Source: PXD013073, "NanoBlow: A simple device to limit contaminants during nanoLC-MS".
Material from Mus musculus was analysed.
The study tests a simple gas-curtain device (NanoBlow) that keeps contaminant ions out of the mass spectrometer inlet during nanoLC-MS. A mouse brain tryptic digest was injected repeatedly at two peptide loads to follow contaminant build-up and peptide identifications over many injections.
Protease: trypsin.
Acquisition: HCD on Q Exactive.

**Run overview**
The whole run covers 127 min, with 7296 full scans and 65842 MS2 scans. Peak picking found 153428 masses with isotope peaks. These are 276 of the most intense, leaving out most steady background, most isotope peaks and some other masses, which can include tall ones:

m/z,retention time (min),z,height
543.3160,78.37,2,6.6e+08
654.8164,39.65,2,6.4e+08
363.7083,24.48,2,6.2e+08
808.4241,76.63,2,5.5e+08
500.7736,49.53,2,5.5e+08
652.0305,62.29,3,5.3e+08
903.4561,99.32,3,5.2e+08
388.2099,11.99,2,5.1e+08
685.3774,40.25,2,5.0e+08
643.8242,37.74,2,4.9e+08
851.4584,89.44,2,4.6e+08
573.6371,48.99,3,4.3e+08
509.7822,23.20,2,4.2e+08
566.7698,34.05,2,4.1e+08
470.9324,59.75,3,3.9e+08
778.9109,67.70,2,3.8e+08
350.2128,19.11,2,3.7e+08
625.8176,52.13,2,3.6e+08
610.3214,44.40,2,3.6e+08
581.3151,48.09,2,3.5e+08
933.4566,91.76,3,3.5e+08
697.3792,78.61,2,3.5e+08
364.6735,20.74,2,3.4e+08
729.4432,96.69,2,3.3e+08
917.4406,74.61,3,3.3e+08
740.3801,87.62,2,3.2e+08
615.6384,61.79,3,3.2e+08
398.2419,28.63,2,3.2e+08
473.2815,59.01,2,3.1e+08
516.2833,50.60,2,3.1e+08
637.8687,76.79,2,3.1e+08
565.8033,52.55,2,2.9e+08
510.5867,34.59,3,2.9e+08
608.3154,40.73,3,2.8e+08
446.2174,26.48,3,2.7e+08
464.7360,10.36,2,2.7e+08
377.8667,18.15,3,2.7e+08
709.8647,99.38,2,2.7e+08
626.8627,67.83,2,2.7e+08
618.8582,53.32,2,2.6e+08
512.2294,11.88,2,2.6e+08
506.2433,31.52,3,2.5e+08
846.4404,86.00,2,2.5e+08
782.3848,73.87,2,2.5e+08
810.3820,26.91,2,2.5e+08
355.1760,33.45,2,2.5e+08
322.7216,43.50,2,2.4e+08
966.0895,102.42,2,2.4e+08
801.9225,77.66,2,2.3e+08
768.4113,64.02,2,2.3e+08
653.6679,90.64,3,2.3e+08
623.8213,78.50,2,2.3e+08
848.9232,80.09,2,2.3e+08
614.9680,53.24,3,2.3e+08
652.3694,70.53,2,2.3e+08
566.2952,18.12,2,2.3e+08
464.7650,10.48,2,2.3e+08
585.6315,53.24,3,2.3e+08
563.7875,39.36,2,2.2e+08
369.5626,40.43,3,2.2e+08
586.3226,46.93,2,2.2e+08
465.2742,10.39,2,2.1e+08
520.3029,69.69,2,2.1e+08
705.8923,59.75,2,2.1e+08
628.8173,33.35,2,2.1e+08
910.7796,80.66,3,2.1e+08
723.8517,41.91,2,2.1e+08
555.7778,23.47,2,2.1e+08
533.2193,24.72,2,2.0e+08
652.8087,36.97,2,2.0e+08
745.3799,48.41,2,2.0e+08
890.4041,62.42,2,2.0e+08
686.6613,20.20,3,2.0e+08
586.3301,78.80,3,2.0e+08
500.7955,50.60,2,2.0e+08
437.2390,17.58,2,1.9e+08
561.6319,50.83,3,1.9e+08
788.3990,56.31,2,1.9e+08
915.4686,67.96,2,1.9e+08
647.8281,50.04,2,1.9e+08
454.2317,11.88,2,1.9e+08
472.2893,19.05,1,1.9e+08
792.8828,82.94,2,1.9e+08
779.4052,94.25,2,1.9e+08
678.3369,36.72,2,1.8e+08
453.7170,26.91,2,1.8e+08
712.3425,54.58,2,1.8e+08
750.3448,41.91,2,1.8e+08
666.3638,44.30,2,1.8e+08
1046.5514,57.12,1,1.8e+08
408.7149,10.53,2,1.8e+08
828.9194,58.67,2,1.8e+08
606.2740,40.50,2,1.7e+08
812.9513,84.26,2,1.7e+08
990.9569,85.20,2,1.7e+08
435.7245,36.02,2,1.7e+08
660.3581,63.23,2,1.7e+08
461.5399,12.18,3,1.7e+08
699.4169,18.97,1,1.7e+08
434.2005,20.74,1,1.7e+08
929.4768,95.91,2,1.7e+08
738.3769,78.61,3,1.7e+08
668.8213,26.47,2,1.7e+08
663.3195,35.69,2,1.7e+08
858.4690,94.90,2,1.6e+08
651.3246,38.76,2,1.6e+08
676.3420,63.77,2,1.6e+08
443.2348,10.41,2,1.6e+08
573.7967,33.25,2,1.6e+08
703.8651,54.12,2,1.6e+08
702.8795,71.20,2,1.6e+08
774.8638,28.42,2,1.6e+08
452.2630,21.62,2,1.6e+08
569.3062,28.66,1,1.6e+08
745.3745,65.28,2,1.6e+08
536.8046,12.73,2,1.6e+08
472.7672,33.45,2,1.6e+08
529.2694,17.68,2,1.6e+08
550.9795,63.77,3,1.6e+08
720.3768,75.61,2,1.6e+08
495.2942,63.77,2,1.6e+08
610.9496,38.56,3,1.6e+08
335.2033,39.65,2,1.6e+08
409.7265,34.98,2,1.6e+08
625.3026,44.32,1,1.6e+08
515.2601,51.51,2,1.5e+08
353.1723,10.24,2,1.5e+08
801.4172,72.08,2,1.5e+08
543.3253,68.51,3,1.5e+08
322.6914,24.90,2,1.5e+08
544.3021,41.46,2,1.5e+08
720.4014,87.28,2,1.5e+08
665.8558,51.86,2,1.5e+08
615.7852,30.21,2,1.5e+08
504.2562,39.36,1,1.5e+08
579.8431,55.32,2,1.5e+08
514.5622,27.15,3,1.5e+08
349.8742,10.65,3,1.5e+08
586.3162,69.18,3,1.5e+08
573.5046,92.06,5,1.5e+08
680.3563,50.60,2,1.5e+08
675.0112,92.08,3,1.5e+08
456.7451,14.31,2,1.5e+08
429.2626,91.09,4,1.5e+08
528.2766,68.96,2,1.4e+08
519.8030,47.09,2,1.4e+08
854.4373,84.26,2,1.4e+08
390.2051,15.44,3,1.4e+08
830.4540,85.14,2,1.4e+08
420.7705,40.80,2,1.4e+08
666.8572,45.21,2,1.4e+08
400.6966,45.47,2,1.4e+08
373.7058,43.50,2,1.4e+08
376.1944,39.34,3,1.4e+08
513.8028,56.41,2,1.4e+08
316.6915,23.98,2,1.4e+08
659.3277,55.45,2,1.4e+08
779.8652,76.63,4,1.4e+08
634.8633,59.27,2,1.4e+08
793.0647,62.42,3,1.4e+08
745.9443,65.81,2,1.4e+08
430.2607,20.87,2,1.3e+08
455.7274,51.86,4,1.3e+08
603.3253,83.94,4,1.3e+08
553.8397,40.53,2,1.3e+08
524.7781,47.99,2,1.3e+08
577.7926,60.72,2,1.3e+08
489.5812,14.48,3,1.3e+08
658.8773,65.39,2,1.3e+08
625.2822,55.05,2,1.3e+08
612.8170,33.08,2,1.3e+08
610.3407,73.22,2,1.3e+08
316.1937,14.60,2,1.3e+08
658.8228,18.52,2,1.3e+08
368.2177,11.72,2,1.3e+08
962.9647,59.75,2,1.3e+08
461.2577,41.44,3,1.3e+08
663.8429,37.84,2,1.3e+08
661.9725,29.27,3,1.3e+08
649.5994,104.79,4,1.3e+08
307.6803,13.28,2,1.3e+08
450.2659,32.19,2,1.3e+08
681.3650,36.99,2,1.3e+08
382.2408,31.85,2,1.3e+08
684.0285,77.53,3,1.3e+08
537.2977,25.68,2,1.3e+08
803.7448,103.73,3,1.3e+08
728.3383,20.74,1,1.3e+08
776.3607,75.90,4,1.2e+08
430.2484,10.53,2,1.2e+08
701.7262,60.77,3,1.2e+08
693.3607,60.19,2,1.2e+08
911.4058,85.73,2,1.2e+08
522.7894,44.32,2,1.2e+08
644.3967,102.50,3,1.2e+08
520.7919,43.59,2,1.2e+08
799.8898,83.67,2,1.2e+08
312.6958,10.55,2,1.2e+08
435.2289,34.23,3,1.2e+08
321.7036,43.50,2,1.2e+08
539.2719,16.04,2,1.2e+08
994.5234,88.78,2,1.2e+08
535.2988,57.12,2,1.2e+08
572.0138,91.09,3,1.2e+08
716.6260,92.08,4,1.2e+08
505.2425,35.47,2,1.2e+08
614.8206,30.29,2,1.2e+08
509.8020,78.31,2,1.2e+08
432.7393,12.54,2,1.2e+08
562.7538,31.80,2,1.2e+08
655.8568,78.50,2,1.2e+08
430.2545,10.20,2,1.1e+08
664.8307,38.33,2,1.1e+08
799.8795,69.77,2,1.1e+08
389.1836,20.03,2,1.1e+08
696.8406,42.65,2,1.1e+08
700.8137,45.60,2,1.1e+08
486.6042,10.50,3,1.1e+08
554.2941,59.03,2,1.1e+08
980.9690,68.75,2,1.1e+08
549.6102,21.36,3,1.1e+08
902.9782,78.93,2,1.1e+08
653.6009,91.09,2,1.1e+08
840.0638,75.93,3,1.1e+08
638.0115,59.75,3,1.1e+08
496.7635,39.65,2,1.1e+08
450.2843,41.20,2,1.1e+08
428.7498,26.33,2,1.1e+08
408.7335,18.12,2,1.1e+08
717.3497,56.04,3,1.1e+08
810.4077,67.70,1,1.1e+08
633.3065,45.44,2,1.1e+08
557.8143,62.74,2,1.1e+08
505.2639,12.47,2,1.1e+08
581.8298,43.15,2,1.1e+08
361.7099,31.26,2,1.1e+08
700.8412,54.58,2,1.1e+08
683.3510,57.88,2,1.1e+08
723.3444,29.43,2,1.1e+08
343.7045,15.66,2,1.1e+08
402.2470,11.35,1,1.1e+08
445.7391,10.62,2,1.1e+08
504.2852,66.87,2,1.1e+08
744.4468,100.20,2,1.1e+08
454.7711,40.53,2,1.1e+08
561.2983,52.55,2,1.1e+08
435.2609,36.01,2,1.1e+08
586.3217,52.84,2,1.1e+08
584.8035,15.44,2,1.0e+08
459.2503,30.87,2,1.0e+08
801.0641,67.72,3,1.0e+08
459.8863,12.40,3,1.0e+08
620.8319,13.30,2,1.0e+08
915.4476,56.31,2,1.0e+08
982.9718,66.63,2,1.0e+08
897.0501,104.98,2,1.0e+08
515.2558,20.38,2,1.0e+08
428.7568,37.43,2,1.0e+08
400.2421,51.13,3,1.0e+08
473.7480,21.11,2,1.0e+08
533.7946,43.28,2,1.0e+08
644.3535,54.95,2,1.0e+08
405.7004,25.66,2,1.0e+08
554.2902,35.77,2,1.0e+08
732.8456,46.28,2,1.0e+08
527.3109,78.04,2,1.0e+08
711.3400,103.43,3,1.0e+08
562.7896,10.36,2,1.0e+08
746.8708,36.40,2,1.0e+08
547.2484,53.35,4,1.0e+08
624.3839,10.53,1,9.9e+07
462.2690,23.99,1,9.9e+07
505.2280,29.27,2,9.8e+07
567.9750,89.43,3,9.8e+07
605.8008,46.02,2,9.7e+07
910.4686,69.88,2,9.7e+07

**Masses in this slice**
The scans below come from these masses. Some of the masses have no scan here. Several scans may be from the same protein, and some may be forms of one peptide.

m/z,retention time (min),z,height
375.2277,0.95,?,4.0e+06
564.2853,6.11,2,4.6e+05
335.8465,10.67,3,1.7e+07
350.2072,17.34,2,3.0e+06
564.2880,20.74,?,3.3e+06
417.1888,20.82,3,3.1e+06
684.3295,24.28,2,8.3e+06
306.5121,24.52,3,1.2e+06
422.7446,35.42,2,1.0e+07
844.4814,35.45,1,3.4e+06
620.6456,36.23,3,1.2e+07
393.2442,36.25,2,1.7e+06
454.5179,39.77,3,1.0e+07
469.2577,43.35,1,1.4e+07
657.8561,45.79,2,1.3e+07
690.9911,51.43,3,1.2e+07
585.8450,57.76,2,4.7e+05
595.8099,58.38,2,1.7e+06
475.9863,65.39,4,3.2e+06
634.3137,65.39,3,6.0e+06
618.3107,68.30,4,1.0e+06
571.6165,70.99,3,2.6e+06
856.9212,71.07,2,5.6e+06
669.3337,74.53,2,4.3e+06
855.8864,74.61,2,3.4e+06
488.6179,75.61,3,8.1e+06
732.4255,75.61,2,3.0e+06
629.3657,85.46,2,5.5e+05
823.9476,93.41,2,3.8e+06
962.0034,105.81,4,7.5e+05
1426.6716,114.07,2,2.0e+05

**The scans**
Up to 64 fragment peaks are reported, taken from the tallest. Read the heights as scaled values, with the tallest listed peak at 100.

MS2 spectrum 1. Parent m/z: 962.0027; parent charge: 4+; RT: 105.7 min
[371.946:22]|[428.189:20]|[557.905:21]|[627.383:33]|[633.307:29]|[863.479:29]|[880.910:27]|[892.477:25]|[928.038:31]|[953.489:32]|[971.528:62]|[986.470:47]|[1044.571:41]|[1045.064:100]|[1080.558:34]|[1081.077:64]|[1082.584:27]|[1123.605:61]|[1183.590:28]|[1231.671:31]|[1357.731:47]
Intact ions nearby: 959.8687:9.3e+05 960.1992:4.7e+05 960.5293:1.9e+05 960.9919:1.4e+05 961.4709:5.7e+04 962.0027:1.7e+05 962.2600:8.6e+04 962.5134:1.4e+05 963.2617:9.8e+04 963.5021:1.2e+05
Top candidate: TLHSQGFSQPSLTTLSAFSAGGVLVGALC[+57.0215]NSKPELLR as its M+1 isotope
Est. probability: 40%
Next best: none
Protein: Prolyl endopeptidase-like (Prepl, Q8C167), if the peptide is right
Peak identities: y20 2+ isotope 1045.064, y22 2+ 1123.605, b9 986.470, y12 1357.731, y20 2+ 1044.571, y5 627.383, y16 2+ 863.479

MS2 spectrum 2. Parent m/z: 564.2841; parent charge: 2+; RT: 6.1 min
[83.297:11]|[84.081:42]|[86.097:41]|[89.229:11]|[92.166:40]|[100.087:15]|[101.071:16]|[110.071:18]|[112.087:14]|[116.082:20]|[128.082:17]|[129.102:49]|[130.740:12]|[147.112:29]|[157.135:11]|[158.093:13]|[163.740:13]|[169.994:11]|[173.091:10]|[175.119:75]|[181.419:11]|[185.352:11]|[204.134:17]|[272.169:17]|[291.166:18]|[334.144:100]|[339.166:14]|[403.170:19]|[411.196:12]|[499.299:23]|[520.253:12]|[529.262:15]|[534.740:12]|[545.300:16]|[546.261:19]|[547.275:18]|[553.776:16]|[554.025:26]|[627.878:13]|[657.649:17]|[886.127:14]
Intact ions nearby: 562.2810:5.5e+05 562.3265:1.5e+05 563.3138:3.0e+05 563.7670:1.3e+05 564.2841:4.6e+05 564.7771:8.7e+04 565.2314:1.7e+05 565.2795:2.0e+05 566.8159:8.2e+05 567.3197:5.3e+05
Top candidate: none found

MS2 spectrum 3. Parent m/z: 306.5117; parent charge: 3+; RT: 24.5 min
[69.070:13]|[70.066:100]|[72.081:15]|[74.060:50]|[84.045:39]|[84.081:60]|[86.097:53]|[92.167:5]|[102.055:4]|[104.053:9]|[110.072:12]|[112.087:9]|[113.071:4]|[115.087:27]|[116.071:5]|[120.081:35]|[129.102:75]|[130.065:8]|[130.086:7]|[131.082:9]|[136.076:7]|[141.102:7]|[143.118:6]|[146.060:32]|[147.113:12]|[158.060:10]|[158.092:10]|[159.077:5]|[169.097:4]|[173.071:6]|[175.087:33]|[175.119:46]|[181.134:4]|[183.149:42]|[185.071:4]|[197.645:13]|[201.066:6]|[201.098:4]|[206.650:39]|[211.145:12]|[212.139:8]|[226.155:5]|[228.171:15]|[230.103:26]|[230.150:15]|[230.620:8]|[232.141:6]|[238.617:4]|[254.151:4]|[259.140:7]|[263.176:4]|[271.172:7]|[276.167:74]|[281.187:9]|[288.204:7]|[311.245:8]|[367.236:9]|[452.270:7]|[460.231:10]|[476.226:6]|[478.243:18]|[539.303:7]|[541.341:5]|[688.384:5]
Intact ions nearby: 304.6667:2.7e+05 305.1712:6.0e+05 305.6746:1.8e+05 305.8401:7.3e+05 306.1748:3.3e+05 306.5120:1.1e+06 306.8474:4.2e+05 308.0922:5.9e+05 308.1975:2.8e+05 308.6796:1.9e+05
Top candidate: TKPIW[+15.9949]TR
Est. probability: 90%
Next best: none
Protein: Heat shock protein HSP 90-alpha (Hsp90aa1, P07901) (or a close relative)
Peak identities: imm(P) 70.066, y2 276.167, imm(K-NH3) 84.081, imm(L/I) 86.097, a1 74.060, y1 175.119, y3 478.243, b2 230.150, y1-NH3 158.092, y3-H2O 460.231, imm(R-NH3) 112.087, b2-H2O 212.139, y3-H2O 2+ 230.620, y2-NH3 259.140, y5 688.384

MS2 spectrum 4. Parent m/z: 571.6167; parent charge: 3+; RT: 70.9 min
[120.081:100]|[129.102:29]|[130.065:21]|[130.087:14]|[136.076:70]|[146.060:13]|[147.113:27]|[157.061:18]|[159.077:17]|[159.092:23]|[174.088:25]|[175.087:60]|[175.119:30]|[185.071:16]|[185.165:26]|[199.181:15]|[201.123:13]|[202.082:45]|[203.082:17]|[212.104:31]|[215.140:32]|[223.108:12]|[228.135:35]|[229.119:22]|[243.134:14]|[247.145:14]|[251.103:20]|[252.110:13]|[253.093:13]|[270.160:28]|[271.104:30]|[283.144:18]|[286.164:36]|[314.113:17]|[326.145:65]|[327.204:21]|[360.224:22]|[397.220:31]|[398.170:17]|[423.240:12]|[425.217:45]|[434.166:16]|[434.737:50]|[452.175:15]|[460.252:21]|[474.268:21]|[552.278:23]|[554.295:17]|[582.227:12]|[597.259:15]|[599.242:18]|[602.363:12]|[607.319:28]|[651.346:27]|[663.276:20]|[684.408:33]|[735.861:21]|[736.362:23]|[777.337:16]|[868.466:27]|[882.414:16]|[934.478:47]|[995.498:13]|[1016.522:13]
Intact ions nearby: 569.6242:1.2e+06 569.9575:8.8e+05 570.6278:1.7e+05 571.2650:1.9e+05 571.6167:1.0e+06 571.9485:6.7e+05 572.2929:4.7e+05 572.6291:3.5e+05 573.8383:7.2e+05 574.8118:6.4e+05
Top candidate: LEGIDHNPWVEFTR
Est. probability: 90%
Next best: none
Protein: Kynurenine--oxoglutarate transaminase 1 (Kyat1, Q8BTY1)
Peak identities: imm(F) 120.081, y7 934.478, a2 215.140, y1 175.119, y5 651.346, imm(W) 159.092, y4 552.278, y12 2+ isotope 736.362, y12 2+ 735.861, b2 243.134, y3 423.240

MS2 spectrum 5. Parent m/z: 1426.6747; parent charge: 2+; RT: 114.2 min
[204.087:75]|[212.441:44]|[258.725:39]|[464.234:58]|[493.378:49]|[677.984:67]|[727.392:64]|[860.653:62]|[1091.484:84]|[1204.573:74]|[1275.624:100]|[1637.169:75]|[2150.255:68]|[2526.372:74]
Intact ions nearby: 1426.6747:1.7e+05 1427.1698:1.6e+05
Top candidate: TEGSLEGC[+57.0215]LDC[+57.0215]LLQALAQNNAETSEK as its M+1 isotope
Est. probability: 60%
Next best: none
Protein: Rap1 GTPase-GDP dissociation stimulator 1 (Rap1gds1, E9Q912), if the peptide is right
Peak identities: y12 1275.624, y10 1091.484, y11 1204.573, y4 464.234

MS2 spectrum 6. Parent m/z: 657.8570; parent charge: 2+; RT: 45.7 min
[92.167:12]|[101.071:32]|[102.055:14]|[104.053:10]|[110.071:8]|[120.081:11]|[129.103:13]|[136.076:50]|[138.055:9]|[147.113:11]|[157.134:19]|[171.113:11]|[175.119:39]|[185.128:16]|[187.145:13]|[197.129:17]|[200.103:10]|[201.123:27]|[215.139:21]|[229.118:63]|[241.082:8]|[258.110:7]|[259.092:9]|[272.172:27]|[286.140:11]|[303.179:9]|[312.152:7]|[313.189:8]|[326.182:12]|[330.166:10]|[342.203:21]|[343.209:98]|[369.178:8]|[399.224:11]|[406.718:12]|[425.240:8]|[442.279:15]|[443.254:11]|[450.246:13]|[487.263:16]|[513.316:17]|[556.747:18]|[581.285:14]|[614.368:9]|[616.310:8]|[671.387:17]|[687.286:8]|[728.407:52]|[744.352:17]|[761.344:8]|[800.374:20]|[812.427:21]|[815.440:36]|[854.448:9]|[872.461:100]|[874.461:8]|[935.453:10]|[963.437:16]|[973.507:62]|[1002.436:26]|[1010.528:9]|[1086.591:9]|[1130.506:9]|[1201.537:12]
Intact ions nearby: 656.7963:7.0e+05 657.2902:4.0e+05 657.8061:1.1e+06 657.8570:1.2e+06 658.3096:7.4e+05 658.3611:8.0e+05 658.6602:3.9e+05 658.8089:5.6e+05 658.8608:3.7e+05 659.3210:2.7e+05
Top candidate: LDLTGSGGTAVPAR
Est. probability: 99%
Next best: none
Protein: Heat shock 70 kDa protein 12A (Hspa12a, Q8K0U4)
Peak identities: y10 872.461, y3 343.209, b2 229.118, y11 973.507, y8 728.407, y1 175.119, y9 815.440, a2 201.123, internal LT 215.139, b3 342.203, y7 671.387, y5 513.316, internal VP 197.129, y11 2+ 487.263, y4 442.279, internal LT-CO 187.145, y3-NH3 326.182, internal AV 171.113, b4 443.254, internal DLT 330.166, y6 614.368, y12 1086.591, y10-H2O 854.448, b4-H2O 425.240

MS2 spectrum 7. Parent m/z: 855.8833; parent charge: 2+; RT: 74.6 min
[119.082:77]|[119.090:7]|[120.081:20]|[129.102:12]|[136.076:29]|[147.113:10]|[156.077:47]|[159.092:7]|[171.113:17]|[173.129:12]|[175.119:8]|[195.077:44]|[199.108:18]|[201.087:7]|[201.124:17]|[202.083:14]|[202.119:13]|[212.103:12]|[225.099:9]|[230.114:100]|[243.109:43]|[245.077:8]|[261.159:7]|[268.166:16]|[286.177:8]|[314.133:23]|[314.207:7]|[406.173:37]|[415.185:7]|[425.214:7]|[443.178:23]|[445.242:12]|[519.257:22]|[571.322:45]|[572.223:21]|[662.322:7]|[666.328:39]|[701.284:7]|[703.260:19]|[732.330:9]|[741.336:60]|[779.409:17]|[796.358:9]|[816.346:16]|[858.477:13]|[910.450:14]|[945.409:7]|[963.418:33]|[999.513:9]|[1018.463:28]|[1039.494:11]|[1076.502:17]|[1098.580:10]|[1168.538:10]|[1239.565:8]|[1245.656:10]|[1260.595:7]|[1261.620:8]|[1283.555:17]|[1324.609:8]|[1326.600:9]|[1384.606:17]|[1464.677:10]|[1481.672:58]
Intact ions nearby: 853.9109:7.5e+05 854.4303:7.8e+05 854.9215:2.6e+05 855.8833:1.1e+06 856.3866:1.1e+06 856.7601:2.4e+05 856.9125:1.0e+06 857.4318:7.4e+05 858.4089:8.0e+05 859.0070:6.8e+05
Top candidate: TQPTDEEMLFIYSH
Est. probability: 99%
Next best: none
Protein: Acyl-CoA-binding protein (Dbi, P31786)
Peak identities: b2 230.114, y12 2+ 741.336, y12 1481.672, y1 156.077, y2 243.109, y5 666.328, y3 406.173, imm(Y) 136.076, internal PTDE 443.178, internal PTD 314.133, y4 519.257, internal PTDEE 572.223, imm(F) 120.081, internal PTDEEM 703.260, internal PT 199.108, y11 1384.606, internal PT-CO 171.113, y10 1283.555, y6 779.409, y7 910.450, a2 202.119, b2-H2O 212.103, y8 1039.494, y9 1168.538, y2-H2O 225.099, y13-H2O 2+ 796.358, y12-H2O 2+ 732.330, internal DE 245.077, internal LF 261.159

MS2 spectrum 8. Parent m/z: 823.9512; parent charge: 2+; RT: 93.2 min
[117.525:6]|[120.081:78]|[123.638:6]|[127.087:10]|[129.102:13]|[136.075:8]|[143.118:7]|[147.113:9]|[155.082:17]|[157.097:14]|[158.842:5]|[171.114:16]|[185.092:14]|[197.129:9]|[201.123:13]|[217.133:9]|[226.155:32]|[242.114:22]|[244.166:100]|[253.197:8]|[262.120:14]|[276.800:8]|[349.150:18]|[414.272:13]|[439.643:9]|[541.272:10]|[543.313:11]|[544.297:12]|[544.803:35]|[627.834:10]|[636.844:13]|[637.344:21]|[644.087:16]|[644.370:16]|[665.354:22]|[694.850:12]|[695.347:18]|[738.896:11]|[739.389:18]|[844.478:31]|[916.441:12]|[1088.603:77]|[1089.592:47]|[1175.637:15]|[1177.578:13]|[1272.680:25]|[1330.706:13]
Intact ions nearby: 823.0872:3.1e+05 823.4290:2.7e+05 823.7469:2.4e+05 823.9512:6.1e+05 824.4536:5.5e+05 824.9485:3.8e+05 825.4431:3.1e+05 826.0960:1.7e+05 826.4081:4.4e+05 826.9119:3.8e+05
Top candidate: IGFGPSPFSLTEGLPK
Est. probability: 99%
Next best: none
Protein: Neurofilament heavy polypeptide (Nefh, P19246)
Peak identities: y2 244.166, imm(F) 120.081, y10 1088.603, y10 2+ 544.803, y2-H2O 226.155, y8 844.478, y12 1272.680, internal GPS 242.114, y13 2+ 665.354, internal GP 155.082, b2 171.114, y6 644.370, y11 1175.637, internal PS-CO 157.097, internal PS 185.092, internal GFG 262.120, y4 414.272, y1-H2O 129.102, y12 2+ 636.844, internal SL 201.123, y5 543.313, y14 2+ 738.896, internal GP-CO 127.087, b6-H2O 541.272, y12-H2O 2+ 627.834, y1 147.113, a2 143.118

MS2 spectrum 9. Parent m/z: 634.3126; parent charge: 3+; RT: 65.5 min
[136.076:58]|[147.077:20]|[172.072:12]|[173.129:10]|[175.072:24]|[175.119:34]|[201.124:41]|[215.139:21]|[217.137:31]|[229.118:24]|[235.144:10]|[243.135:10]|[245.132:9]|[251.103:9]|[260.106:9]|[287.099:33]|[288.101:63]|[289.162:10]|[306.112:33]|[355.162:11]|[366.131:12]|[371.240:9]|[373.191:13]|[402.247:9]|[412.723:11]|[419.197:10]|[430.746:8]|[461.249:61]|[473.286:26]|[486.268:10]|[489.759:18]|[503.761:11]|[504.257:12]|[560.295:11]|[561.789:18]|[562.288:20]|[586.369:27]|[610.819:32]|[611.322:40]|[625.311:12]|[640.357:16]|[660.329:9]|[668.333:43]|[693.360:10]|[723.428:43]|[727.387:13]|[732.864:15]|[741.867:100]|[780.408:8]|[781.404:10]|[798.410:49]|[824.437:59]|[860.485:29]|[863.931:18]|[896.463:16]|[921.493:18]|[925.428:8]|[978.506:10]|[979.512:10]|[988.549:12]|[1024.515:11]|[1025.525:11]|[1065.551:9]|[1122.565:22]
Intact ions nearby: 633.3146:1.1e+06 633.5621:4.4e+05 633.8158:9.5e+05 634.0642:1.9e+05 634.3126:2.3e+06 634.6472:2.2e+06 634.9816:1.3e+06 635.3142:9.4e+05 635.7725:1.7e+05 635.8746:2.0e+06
Top candidate: SSMLFDTMQHHLALNR
Est. probability: 99%
Next best: none
Protein: Microtubule-associated protein 1B (Map1b, P14873)
Peak identities: y12 2+ 741.867, b3-H2O 288.101, y13 2+ 798.410, y11 2+ 668.333, y6 723.428, y10 2+ isotope 611.322, y1 175.119, b3 306.112, y10 2+ 610.819, internal ML-CO 217.137, y7 860.485, y5 586.369, y4 473.286, b2 175.072, a2 147.077, y14 2+ 863.931, y12-H2O 2+ 732.864, y8 988.549, y9 2+ 560.295, b4 419.197, y8-NH3 2+ 486.268, y2 289.162, internal ML 245.132, internal MQ 260.106, y3 402.247, y7 2+ 430.746

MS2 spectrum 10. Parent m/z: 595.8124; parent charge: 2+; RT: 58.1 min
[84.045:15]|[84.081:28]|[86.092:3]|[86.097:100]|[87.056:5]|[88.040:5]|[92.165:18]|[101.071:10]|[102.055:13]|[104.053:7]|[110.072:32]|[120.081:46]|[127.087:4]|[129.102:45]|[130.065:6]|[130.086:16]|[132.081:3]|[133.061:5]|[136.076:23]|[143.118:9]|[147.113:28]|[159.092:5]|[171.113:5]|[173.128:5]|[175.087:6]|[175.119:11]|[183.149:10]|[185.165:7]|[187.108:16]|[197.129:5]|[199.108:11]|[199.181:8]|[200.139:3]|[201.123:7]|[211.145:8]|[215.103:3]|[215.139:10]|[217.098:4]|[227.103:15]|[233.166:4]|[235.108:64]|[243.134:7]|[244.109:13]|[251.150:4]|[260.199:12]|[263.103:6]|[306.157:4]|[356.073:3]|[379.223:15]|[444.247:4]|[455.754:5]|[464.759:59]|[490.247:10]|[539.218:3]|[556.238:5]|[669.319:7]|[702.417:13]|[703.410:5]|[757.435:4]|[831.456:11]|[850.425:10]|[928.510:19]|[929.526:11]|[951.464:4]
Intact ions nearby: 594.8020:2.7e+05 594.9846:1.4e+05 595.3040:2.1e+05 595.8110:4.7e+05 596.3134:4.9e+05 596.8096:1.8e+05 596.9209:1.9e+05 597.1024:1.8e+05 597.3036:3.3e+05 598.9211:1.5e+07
Top candidate: DFPETNNILK
Est. probability: 99%
Next best: none
Protein: GMP synthase [glutamine-hydrolyzing] (Gmps, Q3THK7)
Peak identities: imm(L/I) 86.097, a2 235.108, y8 2+ 464.759, imm(F) 120.081, y1-H2O 129.102, y1 147.113, imm(K-NH3) 84.081, y8 928.510, y1-NH3 130.086, imm(E-H2O) 84.045, internal PE 227.103, imm(E) 102.055, y6 702.417, y2 260.199, internal PE-CO 199.108, y7 831.456, internal PETNNI 669.319, b2 263.103, a1 88.040, y8-H2O 2+ 455.754, imm(N) 87.056, internal PETNN 556.238

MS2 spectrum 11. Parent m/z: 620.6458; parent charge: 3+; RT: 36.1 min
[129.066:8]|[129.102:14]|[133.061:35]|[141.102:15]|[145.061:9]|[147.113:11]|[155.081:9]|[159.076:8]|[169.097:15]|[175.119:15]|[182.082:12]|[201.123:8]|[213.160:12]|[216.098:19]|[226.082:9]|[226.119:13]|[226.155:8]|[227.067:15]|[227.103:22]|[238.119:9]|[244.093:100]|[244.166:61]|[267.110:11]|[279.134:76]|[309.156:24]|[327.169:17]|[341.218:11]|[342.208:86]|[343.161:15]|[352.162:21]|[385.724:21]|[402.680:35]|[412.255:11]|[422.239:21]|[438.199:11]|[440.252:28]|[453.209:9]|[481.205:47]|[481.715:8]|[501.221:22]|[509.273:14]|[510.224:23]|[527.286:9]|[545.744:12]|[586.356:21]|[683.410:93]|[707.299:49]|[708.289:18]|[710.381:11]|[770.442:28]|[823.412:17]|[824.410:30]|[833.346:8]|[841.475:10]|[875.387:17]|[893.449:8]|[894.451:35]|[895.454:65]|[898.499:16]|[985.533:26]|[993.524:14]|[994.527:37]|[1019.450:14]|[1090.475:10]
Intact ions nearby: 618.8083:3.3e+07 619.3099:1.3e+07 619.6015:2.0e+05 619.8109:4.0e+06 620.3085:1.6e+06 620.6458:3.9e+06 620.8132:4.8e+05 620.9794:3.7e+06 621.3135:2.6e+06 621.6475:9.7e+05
Top candidate: VN[+0.9840]HEPEPASGASPGATIPK
Est. probability: 95%
Next best: none
Protein: Myc box-dependent-interacting protein 1 (Bin1, O08539)
Peak identities: y7 683.410, y7 2+ 342.208, y2 244.166, b6 707.299, b4 481.205, b7 2+ 402.680, y8 770.442, internal PGATI 440.252, y11 985.533, b10 2+ 510.224, b10-H2O 2+ 501.221, internal EP 227.103, y6 586.356, y8 2+ 385.724, b3 352.162, internal ASG 216.098, b8 875.387, internal PGAT 327.169, y17 2+ 823.412, y10 898.499, internal PA 169.097, internal PA-CO 141.102, y1-H2O 129.102, b10 1019.450, internal PGA 226.119, b11 2+ 545.744, y1 147.113, internal HE 267.110, b8 2+ 438.199, y9 841.475, b11 1090.475, internal PG 155.081, a4 453.209, internal SG 145.061, internal AS 159.076, b9 2+ 481.715, y2-H2O 226.155, internal GA 129.066

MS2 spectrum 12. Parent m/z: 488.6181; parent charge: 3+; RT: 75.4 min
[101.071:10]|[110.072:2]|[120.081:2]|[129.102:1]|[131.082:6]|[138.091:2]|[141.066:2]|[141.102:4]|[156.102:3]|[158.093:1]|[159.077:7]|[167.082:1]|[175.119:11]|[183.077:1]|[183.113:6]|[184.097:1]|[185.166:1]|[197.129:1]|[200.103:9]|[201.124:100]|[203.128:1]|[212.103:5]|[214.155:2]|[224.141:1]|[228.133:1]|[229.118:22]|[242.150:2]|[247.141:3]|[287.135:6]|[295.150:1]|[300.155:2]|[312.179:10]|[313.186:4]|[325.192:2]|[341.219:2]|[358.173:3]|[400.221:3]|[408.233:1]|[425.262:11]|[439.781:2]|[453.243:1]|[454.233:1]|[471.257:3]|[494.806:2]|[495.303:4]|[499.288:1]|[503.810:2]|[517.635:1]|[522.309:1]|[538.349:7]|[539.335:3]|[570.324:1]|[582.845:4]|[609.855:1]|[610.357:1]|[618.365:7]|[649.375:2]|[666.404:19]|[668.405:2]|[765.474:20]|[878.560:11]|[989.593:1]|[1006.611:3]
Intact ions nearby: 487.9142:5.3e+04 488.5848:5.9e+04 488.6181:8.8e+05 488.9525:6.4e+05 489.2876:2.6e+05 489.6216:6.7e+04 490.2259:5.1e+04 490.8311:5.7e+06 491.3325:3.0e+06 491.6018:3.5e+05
Top candidate: DLASAQLVQILHR
Est. probability: 99%
Next best: none
Protein: Rap1 GTPase-GDP dissociation stimulator 1 (Rap1gds1, E9Q912)
Peak identities: a2 201.124, b2 229.118, y6 765.474, y5 666.404, y1 175.119, y7 878.560, y3 425.262, imm(Q) 101.071, y2 312.179, internal AQ 200.103, internal AS 159.077, y4 538.349, y11 2+ 618.365, internal SAQ 287.135, internal AS-CO 131.082, internal AQL 313.186, y10 2+ 582.845, y8-NH3 2+ 495.303, y8 1006.611, y9 2+ 539.335, internal ASAQ 358.173, internal SAQL 400.221, y5-NH3 649.375, b3 300.155, imm(H) 110.072, internal QL-CO 214.155, y5-NH3 2+ 325.192, internal QLV 341.219, y7 2+ 439.781, internal AS-H2O 141.066, y8 2+ 503.810, internal QL 242.150, y11-NH3 2+ isotope 610.357, y2-NH3 295.150, internal VQ 228.133, y11-NH3 2+ 609.855, y1-NH3 158.093, y8-NH3 989.593, y3-NH3 408.233

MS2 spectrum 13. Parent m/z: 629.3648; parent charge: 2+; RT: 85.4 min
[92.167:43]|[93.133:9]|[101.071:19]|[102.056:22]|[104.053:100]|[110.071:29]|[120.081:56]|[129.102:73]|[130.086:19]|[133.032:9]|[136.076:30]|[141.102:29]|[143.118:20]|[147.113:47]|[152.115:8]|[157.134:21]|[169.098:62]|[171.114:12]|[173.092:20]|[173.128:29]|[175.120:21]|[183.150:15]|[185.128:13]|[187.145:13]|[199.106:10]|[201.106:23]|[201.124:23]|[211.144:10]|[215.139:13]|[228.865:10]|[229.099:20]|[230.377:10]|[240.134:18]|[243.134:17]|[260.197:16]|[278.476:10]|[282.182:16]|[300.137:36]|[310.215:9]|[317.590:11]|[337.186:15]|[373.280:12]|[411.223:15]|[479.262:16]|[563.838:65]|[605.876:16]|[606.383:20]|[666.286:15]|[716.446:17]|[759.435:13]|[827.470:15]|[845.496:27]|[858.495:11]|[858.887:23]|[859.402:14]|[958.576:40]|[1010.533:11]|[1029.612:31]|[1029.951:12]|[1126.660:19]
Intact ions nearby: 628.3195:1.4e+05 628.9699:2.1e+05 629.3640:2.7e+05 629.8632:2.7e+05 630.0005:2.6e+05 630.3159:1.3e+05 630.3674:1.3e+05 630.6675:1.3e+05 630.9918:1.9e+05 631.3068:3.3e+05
Top candidate: MPALETLEILK
Est. probability: 99%
Next best: none
Protein: Pyruvate dehydrogenase phosphatase regulatory subunit, mitochondrial (Pdpr, Q7TSQ8)
Peak identities: imm(M) 104.053, y1-H2O 129.102, y10 2+ 563.838, y1 147.113, y8 958.576, b3 300.137, y9 1029.612, y7 845.496, a2 201.106, imm(E) 102.056, b2 229.099, y10 1126.660, y1-NH3 130.086, y6 716.446, y2 260.197, internal PAL 282.182, internal PALE 411.223, y3 373.280

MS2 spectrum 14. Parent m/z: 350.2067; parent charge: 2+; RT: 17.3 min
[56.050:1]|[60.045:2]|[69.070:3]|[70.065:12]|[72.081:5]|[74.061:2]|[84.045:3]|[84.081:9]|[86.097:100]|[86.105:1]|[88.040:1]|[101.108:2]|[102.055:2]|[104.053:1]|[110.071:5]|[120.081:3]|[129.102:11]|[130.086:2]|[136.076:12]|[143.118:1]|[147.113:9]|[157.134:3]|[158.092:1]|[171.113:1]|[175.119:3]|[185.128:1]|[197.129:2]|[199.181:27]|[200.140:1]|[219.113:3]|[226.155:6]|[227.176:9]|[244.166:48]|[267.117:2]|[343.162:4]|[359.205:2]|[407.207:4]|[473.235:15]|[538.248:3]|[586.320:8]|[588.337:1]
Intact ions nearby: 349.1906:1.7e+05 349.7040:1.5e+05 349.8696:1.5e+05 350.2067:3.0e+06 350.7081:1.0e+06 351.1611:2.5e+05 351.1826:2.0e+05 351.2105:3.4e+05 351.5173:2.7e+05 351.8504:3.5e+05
Top candidate: ILGGDPK
Est. probability: 95%
Next best: none
Protein: WD repeat-containing protein 1 (Wdr1, O88342)
Peak identities: imm(L/I) 86.097, y2 244.166, a2 199.181, y5 473.235, imm(P) 70.065, y1-H2O 129.102, imm(K-NH3) 84.081, y1 147.113, b2 227.176, y6 586.320, y2-H2O 226.155, internal LGGD 343.162, y1-NH3 130.086, imm(K) 101.108, internal LG 171.113, imm(D) 88.040, internal LG-CO 143.118

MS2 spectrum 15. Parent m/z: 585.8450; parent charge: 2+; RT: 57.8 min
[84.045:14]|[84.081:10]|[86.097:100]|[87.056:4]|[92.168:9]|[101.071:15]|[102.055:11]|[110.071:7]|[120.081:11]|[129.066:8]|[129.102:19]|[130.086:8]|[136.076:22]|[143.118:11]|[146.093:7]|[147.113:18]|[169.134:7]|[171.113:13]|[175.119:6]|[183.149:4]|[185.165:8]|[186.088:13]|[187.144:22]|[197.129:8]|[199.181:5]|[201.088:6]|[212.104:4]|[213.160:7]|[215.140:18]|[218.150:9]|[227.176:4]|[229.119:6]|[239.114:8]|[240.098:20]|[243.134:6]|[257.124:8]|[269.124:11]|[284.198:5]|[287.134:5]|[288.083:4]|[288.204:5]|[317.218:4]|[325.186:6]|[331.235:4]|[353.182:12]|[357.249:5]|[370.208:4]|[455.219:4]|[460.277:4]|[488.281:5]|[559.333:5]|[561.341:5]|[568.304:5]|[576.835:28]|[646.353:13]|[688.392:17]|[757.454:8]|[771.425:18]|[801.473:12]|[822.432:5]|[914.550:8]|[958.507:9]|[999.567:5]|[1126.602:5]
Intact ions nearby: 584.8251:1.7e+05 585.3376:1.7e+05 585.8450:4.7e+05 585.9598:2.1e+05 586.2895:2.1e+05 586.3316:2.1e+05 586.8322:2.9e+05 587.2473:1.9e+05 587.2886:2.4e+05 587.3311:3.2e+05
Top candidate: QQLIEVEIAK
Est. probability: 99%
Next best: none
Protein: Microtubule cross-linking factor 3 (Mtcl3, Q6NZL0)
Peak identities: imm(L/I) 86.097, precursor-H2O 2+ 576.835, b2-NH3 240.098, y1-H2O 129.102, internal IE-CO 215.140, y1 147.113, y6 688.392, a1 101.071, imm(E-H2O) 84.045, b3-NH3 353.182, y7 801.473, imm(E) 102.055, imm(K-NH3) 84.081, y2 218.150, b2 257.124, y8 914.550, y1-NH3 130.086, b2-H2O 239.114, internal IE 243.134, internal EV 229.119, b7-H2O 822.432, internal LI-CO 199.181, internal LI 227.176, y4 460.277, b3 370.208, y3 331.235

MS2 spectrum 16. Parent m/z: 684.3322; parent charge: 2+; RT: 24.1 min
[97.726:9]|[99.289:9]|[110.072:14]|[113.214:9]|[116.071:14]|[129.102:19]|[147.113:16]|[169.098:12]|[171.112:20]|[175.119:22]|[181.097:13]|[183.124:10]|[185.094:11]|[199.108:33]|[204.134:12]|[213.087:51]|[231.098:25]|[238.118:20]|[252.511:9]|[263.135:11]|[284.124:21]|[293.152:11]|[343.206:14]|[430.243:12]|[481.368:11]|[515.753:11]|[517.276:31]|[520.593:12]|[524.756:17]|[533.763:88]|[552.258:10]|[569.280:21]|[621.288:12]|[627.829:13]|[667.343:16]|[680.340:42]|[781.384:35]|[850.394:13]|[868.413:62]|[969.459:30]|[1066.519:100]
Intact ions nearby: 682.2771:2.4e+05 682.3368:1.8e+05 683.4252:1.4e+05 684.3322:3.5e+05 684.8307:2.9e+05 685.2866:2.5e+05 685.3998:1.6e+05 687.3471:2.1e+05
Top candidate: ETAPTSTYSSPAR
Est. probability: 99%
Next best: none
Protein: Heat shock 70 kDa protein 12A (Hspa12a, Q8K0U4)
Peak identities: y10 1066.519, y10 2+ 533.763, y8 868.413, b2-H2O 213.087, y6 680.340, y7 781.384, internal PT 199.108, y5 517.276, y9 969.459, b2 231.098, y1 175.119, b3-H2O 284.124, y11 2+ 569.280, internal PT-CO 171.112, y10-H2O 2+ 524.756, y3 343.206, internal PT-H2O 181.097, y8-H2O 850.394, y4 430.243, internal AP 169.098, internal SP 185.094

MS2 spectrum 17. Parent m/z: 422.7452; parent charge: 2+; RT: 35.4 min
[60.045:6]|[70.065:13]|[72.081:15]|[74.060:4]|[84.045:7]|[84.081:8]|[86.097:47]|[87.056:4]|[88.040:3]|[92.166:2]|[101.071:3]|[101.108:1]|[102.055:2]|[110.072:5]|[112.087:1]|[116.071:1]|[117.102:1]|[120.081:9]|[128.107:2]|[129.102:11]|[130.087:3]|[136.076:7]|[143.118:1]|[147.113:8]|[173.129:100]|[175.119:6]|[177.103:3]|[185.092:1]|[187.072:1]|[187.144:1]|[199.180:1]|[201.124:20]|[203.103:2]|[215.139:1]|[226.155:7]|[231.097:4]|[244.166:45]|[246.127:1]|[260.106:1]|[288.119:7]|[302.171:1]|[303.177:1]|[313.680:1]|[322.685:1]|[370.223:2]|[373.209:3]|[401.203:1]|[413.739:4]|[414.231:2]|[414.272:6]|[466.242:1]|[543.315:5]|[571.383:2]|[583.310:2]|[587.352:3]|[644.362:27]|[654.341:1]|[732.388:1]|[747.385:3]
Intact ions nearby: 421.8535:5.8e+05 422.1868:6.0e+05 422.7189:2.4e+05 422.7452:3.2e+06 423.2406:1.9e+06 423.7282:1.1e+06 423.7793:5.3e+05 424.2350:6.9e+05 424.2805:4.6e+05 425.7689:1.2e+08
Against scan 8, this peptide measures about 802.41 Da lighter. The peaks in common include that scan's y1, y2, y4, y5 and y6.
Top candidate: SLTEGLPK
Est. probability: 98%
Next best: none
Protein: Neurofilament heavy polypeptide (Nefh, P19246)
Peak identities: a2 173.129, imm(L/I) 86.097, y2 244.166, y6 644.362, b2 201.124, imm(P) 70.065, y1-H2O 129.102, imm(K-NH3) 84.081, y1 147.113, internal TEG 288.119, y2-H2O 226.155, imm(E-H2O) 84.045, a1 60.045, y4 414.272, y5 543.315, precursor-H2O 2+ 413.739, internal TE 231.097, imm(T) 74.060, y1-NH3 130.087, precursor-NH3 2+ 414.231, internal TE-CO 203.103, y7-H2O 2+ 370.223, imm(E) 102.055, b6-H2O 583.310, y6 2+ 322.685, imm(K) 101.108, b3 302.171, internal LT 215.139, internal LTEG 401.203, internal LT-CO 187.144, internal EG 187.072, y6-H2O 2+ 313.680

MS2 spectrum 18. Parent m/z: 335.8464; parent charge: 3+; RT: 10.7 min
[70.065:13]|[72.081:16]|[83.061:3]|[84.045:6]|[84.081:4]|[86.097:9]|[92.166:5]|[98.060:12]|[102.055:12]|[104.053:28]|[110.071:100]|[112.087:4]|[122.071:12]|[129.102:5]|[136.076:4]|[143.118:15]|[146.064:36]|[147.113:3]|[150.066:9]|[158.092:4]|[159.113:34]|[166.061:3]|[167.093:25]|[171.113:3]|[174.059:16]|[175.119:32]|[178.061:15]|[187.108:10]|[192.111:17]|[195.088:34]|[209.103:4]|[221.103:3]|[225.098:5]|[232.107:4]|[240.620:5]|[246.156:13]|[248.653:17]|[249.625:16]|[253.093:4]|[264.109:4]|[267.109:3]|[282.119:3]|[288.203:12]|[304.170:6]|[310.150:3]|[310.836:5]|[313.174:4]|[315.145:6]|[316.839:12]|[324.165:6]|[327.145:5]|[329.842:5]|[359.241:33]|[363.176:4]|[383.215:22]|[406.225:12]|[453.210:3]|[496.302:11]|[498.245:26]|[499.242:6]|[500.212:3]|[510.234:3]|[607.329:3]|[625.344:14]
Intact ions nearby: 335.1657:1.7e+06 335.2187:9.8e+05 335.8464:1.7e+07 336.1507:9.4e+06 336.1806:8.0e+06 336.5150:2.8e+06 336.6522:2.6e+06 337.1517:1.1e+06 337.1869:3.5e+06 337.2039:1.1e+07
Top candidate: GHSVEHALR
Est. probability: 99%
Next best: none
Protein: Heat shock 70 kDa protein 12A (Hspa12a, Q8K0U4)
Peak identities: imm(H) 110.071, internal SV-CO 159.113, b2 195.088, y3 359.241, y1 175.119, a2 167.093, y4 2+ 248.653, imm(V) 72.081, y5 625.344, y7 2+ 406.225, y2 288.203, y8 3+ 316.839, imm(E) 102.055, y4 496.302, internal SV 187.108, imm(L/I) 86.097, y5-H2O 2+ 304.170, b6-H2O 2+ 315.145, internal HSV 324.165, imm(E-H2O) 84.045, internal HS 225.098, precursor-H2O 3+ 329.842, y5 2+ 313.174, y1-NH3 158.092, internal HA 209.103, imm(R-NH3) 112.087, b4-H2O 363.176, b3-H2O 264.109, b3 282.119, b5 510.234, y5-H2O 607.329, internal HSVE 453.210, internal EH 267.109

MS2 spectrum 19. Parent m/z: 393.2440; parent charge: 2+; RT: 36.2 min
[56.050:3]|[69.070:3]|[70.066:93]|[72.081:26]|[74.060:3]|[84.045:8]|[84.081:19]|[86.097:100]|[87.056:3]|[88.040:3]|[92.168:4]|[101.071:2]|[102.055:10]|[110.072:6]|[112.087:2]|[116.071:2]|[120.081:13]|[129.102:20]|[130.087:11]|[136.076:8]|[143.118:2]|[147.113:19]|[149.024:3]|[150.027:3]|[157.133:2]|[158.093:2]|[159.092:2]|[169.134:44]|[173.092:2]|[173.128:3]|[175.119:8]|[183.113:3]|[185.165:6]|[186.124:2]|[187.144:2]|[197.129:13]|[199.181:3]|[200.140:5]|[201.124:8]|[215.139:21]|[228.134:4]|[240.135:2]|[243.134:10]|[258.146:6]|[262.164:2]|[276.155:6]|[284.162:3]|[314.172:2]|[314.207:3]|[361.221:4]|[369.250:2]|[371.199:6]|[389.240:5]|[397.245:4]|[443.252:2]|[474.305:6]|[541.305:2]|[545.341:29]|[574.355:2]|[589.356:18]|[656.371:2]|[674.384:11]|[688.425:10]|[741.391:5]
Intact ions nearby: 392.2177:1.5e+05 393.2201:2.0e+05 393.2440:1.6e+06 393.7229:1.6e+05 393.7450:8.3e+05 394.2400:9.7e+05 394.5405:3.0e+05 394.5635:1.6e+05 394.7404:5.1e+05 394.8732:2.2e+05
Top candidate: PVSLLEK
Est. probability: 99%
Next best: none
Protein: Myc box-dependent-interacting protein 1 (Bin1, O08539) (or a close relative)
Peak identities: imm(L/I) 86.097, imm(P) 70.066, a2 169.134, imm(V) 72.081, internal LE-CO 215.139, y1-H2O 129.102, y1 147.113, imm(K-NH3) 84.081, y5 589.356, b2 197.129, y1-NH3 130.087, internal LE 243.134, imm(E) 102.055, y6 688.425, imm(E-H2O) 84.045, internal SL 201.124, y2 276.155, y2-H2O 258.146, y3 389.240, b4 397.245, internal SL-H2O 183.113, internal SLL 314.207, b3 284.162, internal SL-CO 173.128, internal SLLE 443.252, a4 369.250

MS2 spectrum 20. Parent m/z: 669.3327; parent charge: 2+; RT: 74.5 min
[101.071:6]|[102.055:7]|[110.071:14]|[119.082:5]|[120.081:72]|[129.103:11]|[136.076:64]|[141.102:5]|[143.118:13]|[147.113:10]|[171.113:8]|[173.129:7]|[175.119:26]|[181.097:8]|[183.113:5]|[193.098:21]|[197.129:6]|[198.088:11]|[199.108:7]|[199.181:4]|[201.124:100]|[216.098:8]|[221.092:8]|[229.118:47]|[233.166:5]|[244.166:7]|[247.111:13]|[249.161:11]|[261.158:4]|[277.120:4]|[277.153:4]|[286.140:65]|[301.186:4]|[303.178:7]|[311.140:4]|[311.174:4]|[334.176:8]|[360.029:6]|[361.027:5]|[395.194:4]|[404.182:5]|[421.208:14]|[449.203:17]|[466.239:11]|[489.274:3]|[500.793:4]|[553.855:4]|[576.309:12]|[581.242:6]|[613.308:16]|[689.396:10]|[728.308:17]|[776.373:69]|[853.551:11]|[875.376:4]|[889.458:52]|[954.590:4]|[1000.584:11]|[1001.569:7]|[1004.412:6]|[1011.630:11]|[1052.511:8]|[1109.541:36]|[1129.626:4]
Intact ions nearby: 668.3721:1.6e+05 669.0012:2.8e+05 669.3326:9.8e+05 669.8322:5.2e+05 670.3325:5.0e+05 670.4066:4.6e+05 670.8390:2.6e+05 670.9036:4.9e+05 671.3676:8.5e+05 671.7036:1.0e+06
Top candidate: DLGYIYFYQR
Est. probability: 99%
Next best: none
Protein: Ubiquitin carboxyl-terminal hydrolase 5 (Usp5, P56399)
Peak identities: a2 201.124, imm(F) 120.081, y5 776.373, b3 286.140, imm(Y) 136.076, y6 889.458, b2 229.118, y8 1109.541, y1 175.119, internal GY-CO 193.098, b4 449.203, y4 613.308, a4 421.208, internal LG-CO 143.118, internal YI-CO 249.161, y3 466.239, internal LG 171.113, y7 1052.511, internal LGY 334.176, internal GY 221.092, y2 303.178, imm(Q) 101.071, internal YI 277.153, internal YF 311.140

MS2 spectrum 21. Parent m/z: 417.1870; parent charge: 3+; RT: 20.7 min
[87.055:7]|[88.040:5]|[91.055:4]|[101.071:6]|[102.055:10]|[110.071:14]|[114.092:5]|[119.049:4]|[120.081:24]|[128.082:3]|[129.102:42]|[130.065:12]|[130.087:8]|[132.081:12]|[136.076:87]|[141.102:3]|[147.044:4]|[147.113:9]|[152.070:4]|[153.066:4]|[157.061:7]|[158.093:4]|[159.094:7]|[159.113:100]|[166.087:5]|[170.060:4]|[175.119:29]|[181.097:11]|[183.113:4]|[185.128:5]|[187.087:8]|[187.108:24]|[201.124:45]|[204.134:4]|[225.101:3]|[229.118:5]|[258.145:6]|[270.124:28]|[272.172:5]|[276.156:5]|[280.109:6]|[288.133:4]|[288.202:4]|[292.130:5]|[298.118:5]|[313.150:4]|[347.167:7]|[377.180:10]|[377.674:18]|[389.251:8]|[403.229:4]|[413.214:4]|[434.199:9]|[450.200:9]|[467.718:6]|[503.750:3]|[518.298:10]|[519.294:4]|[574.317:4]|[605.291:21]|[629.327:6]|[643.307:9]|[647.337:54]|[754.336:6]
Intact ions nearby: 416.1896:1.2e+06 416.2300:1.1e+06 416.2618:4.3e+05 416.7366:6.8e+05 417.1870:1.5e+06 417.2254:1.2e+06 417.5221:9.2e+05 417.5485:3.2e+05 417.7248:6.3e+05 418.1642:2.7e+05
Top candidate: EWYQETHEK
Est. probability: 99%
Next best: none
Protein: Microtubule-associated protein 1B (Map1b, P14873)
Peak identities: imm(Y) 136.076, y1-H2O 129.102, y6-NH3 2+ 377.674, imm(H) 110.071, y6-H2O 2+ 377.180, a1 102.055, y1 147.113, y5 643.307, y1-NH3 130.087, imm(W) 159.094, y7 2+ 467.718, y2-H2O 258.145, y6-NH3 754.336, imm(Q) 101.071, b2-H2O 298.118, y2 276.156, y3 413.214, y5-H2O 2+ 313.150, a2 288.133

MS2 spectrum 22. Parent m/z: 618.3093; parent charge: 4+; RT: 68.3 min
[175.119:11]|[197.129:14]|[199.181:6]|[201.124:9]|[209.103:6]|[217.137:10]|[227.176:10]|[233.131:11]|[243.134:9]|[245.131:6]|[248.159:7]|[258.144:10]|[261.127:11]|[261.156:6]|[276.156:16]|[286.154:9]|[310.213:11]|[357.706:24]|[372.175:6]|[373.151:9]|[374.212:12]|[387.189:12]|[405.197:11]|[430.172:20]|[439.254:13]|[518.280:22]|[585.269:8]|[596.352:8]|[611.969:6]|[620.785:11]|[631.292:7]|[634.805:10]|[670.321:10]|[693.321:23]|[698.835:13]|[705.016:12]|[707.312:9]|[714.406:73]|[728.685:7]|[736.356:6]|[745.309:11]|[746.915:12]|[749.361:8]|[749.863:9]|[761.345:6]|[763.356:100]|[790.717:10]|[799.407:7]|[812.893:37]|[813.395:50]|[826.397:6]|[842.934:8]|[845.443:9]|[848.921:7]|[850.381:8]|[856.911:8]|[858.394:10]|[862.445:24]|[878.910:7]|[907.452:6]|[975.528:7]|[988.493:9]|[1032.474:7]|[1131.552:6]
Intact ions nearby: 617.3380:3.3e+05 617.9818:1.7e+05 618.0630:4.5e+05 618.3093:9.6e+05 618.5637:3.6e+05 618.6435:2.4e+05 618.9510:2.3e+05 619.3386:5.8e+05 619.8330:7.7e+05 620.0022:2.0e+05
Top candidate: VWAHYEERPVEEVMPVLEEK as its M+1 isotope
Est. probability: 90%
Next best: none
Protein: Staphylococcal nuclease domain-containing protein 1 (Snd1, Q78PY7)
Peak identities: b12 2+ 763.356, y6 714.406, b13 2+ isotope 813.395, b13 2+ 812.893, y6 2+ 357.706, y4 518.280, internal HYE 430.172, y2 276.156, internal PV 197.129, internal PVLE 439.254, b11 2+ 698.835, y3-H2O 387.189, y17 3+ 705.016, internal PVL 310.213, y3 405.197, y2-H2O 258.144, y19 3+ 790.717, b2 286.154, internal LE 243.134, y16 2+ 988.493, y7 845.443, y18 3+ 728.685, internal AH 209.103, internal LEE 372.175

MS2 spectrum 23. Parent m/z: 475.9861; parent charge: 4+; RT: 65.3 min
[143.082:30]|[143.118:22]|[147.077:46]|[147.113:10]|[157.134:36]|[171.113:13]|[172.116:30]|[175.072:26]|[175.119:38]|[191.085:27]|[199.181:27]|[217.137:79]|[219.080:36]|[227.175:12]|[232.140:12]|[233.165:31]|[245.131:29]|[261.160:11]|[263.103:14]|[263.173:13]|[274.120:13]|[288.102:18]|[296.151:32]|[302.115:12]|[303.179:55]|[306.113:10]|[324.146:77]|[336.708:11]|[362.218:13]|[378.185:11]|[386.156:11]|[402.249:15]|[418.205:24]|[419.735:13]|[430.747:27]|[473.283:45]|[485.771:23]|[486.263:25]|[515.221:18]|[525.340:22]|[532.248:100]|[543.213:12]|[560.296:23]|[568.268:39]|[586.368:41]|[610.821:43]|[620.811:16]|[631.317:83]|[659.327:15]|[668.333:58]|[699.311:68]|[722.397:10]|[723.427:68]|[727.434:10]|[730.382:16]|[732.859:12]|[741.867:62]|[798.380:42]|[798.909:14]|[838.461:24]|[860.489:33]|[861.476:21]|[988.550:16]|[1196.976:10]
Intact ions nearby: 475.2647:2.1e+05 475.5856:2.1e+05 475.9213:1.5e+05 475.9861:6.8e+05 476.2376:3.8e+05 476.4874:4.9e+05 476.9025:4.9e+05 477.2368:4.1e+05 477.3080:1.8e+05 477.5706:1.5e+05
Same neutral mass as scan 9, at another charge and at about the same time. The peaks in common include scan 9's y6, y7, y7 2+, y8, y9 2+, y10 2+, y11 2+ and y12 2+.
Top candidate: SSMLFDTMQHHLALNR
Est. probability: 99%
Next best: none
Protein: Microtubule-associated protein 1B (Map1b, P14873)
Peak identities: y6 723.427, y12 2+ 741.867, y11 2+ 668.333, a2 147.077, y4 473.283, y10 2+ 610.821, y5 586.368, y1 175.119, y7 860.489, y7 2+ 430.747, b2 175.072, y8-NH3 2+ 486.263, y9 2+ 560.296, b3-H2O 288.102, y8 988.550, y11-H2O 2+ 659.327, y3 402.249, y6 2+ 362.218, y12-H2O 2+ 732.859, b3 306.113

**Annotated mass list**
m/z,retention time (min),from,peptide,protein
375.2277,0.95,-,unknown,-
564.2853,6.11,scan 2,unknown,-
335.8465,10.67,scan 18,GHSVEHALR,Hspa12a
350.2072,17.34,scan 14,ILGGDPK,Wdr1
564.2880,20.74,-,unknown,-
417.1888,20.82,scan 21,EWYQETHEK,Map1b
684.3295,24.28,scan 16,ETAPTSTYSSPAR,Hspa12a
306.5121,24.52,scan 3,TKPIW[+15.9949]TR,Hsp90aa1 (or a close relative)
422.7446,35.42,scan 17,SLTEGLPK,Nefh
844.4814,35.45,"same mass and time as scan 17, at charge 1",SLTEGLPK,Nefh
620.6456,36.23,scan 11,VN[+0.9840]HEPEPASGASPGATIPK,Bin1
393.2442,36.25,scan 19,PVSLLEK,Bin1 (or a close relative)
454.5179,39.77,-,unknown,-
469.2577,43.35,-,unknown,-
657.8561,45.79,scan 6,LDLTGSGGTAVPAR,Hspa12a
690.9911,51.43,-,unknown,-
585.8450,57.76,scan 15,QQLIEVEIAK,Mtcl3
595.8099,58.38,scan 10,DFPETNNILK,Gmps
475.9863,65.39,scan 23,SSMLFDTMQHHLALNR,Map1b
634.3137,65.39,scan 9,SSMLFDTMQHHLALNR,Map1b
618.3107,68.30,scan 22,VWAHYEERPVEEVMPVLEEK as its M+1 isotope,Snd1
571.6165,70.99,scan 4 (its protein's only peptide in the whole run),LEGIDHNPWVEFTR,Kyat1 (rests on one peptide)
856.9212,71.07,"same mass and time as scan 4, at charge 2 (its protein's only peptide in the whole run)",LEGIDHNPWVEFTR,Kyat1 (rests on one peptide)
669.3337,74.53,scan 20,DLGYIYFYQR,Usp5
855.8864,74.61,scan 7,TQPTDEEMLFIYSH,Dbi
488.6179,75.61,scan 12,DLASAQLVQILHR,Rap1gds1
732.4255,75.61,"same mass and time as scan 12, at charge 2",DLASAQLVQILHR,Rap1gds1
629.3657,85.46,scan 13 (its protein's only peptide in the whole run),MPALETLEILK,Pdpr (rests on one peptide)
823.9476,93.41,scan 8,IGFGPSPFSLTEGLPK,Nefh
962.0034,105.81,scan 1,TLHSQGFSQPSLTTLSAFSAGGVLVGALC[+57.0215]NSKPELLR as its M+1 isotope (only a guess),"Prepl, if the peptide is right"
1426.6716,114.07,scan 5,TEGSLEGC[+57.0215]LDC[+57.0215]LLQALAQNNAETSEK as its M+1 isotope (uncertain),"Rap1gds1, if the peptide is right"

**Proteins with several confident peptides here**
- Scans 6, 16 and 18: 3 peptides of Heat shock 70 kDa protein 12A (Hspa12a, Q8K0U4). These scans cover residues 15-27, 418-426 and 626-639 of its 675 residues.
- Scans 8 and 17: 2 peptides of Neurofilament heavy polypeptide (Nefh, P19246). These scans cover residues 411-426 of its 1090 residues.
- Scans 9, 21 and 23: 2 peptides of Microtubule-associated protein 1B (Map1b, P14873). These scans cover residues 1830-1845 and 2427-2435 of its 2464 residues.
- Scans 11 and 19: 2 peptides of Myc box-dependent-interacting protein 1 (Bin1, O08539). These scans cover residues 174-180 and 313-331 of its 588 residues. 1 of the peptides could also come from a close relative.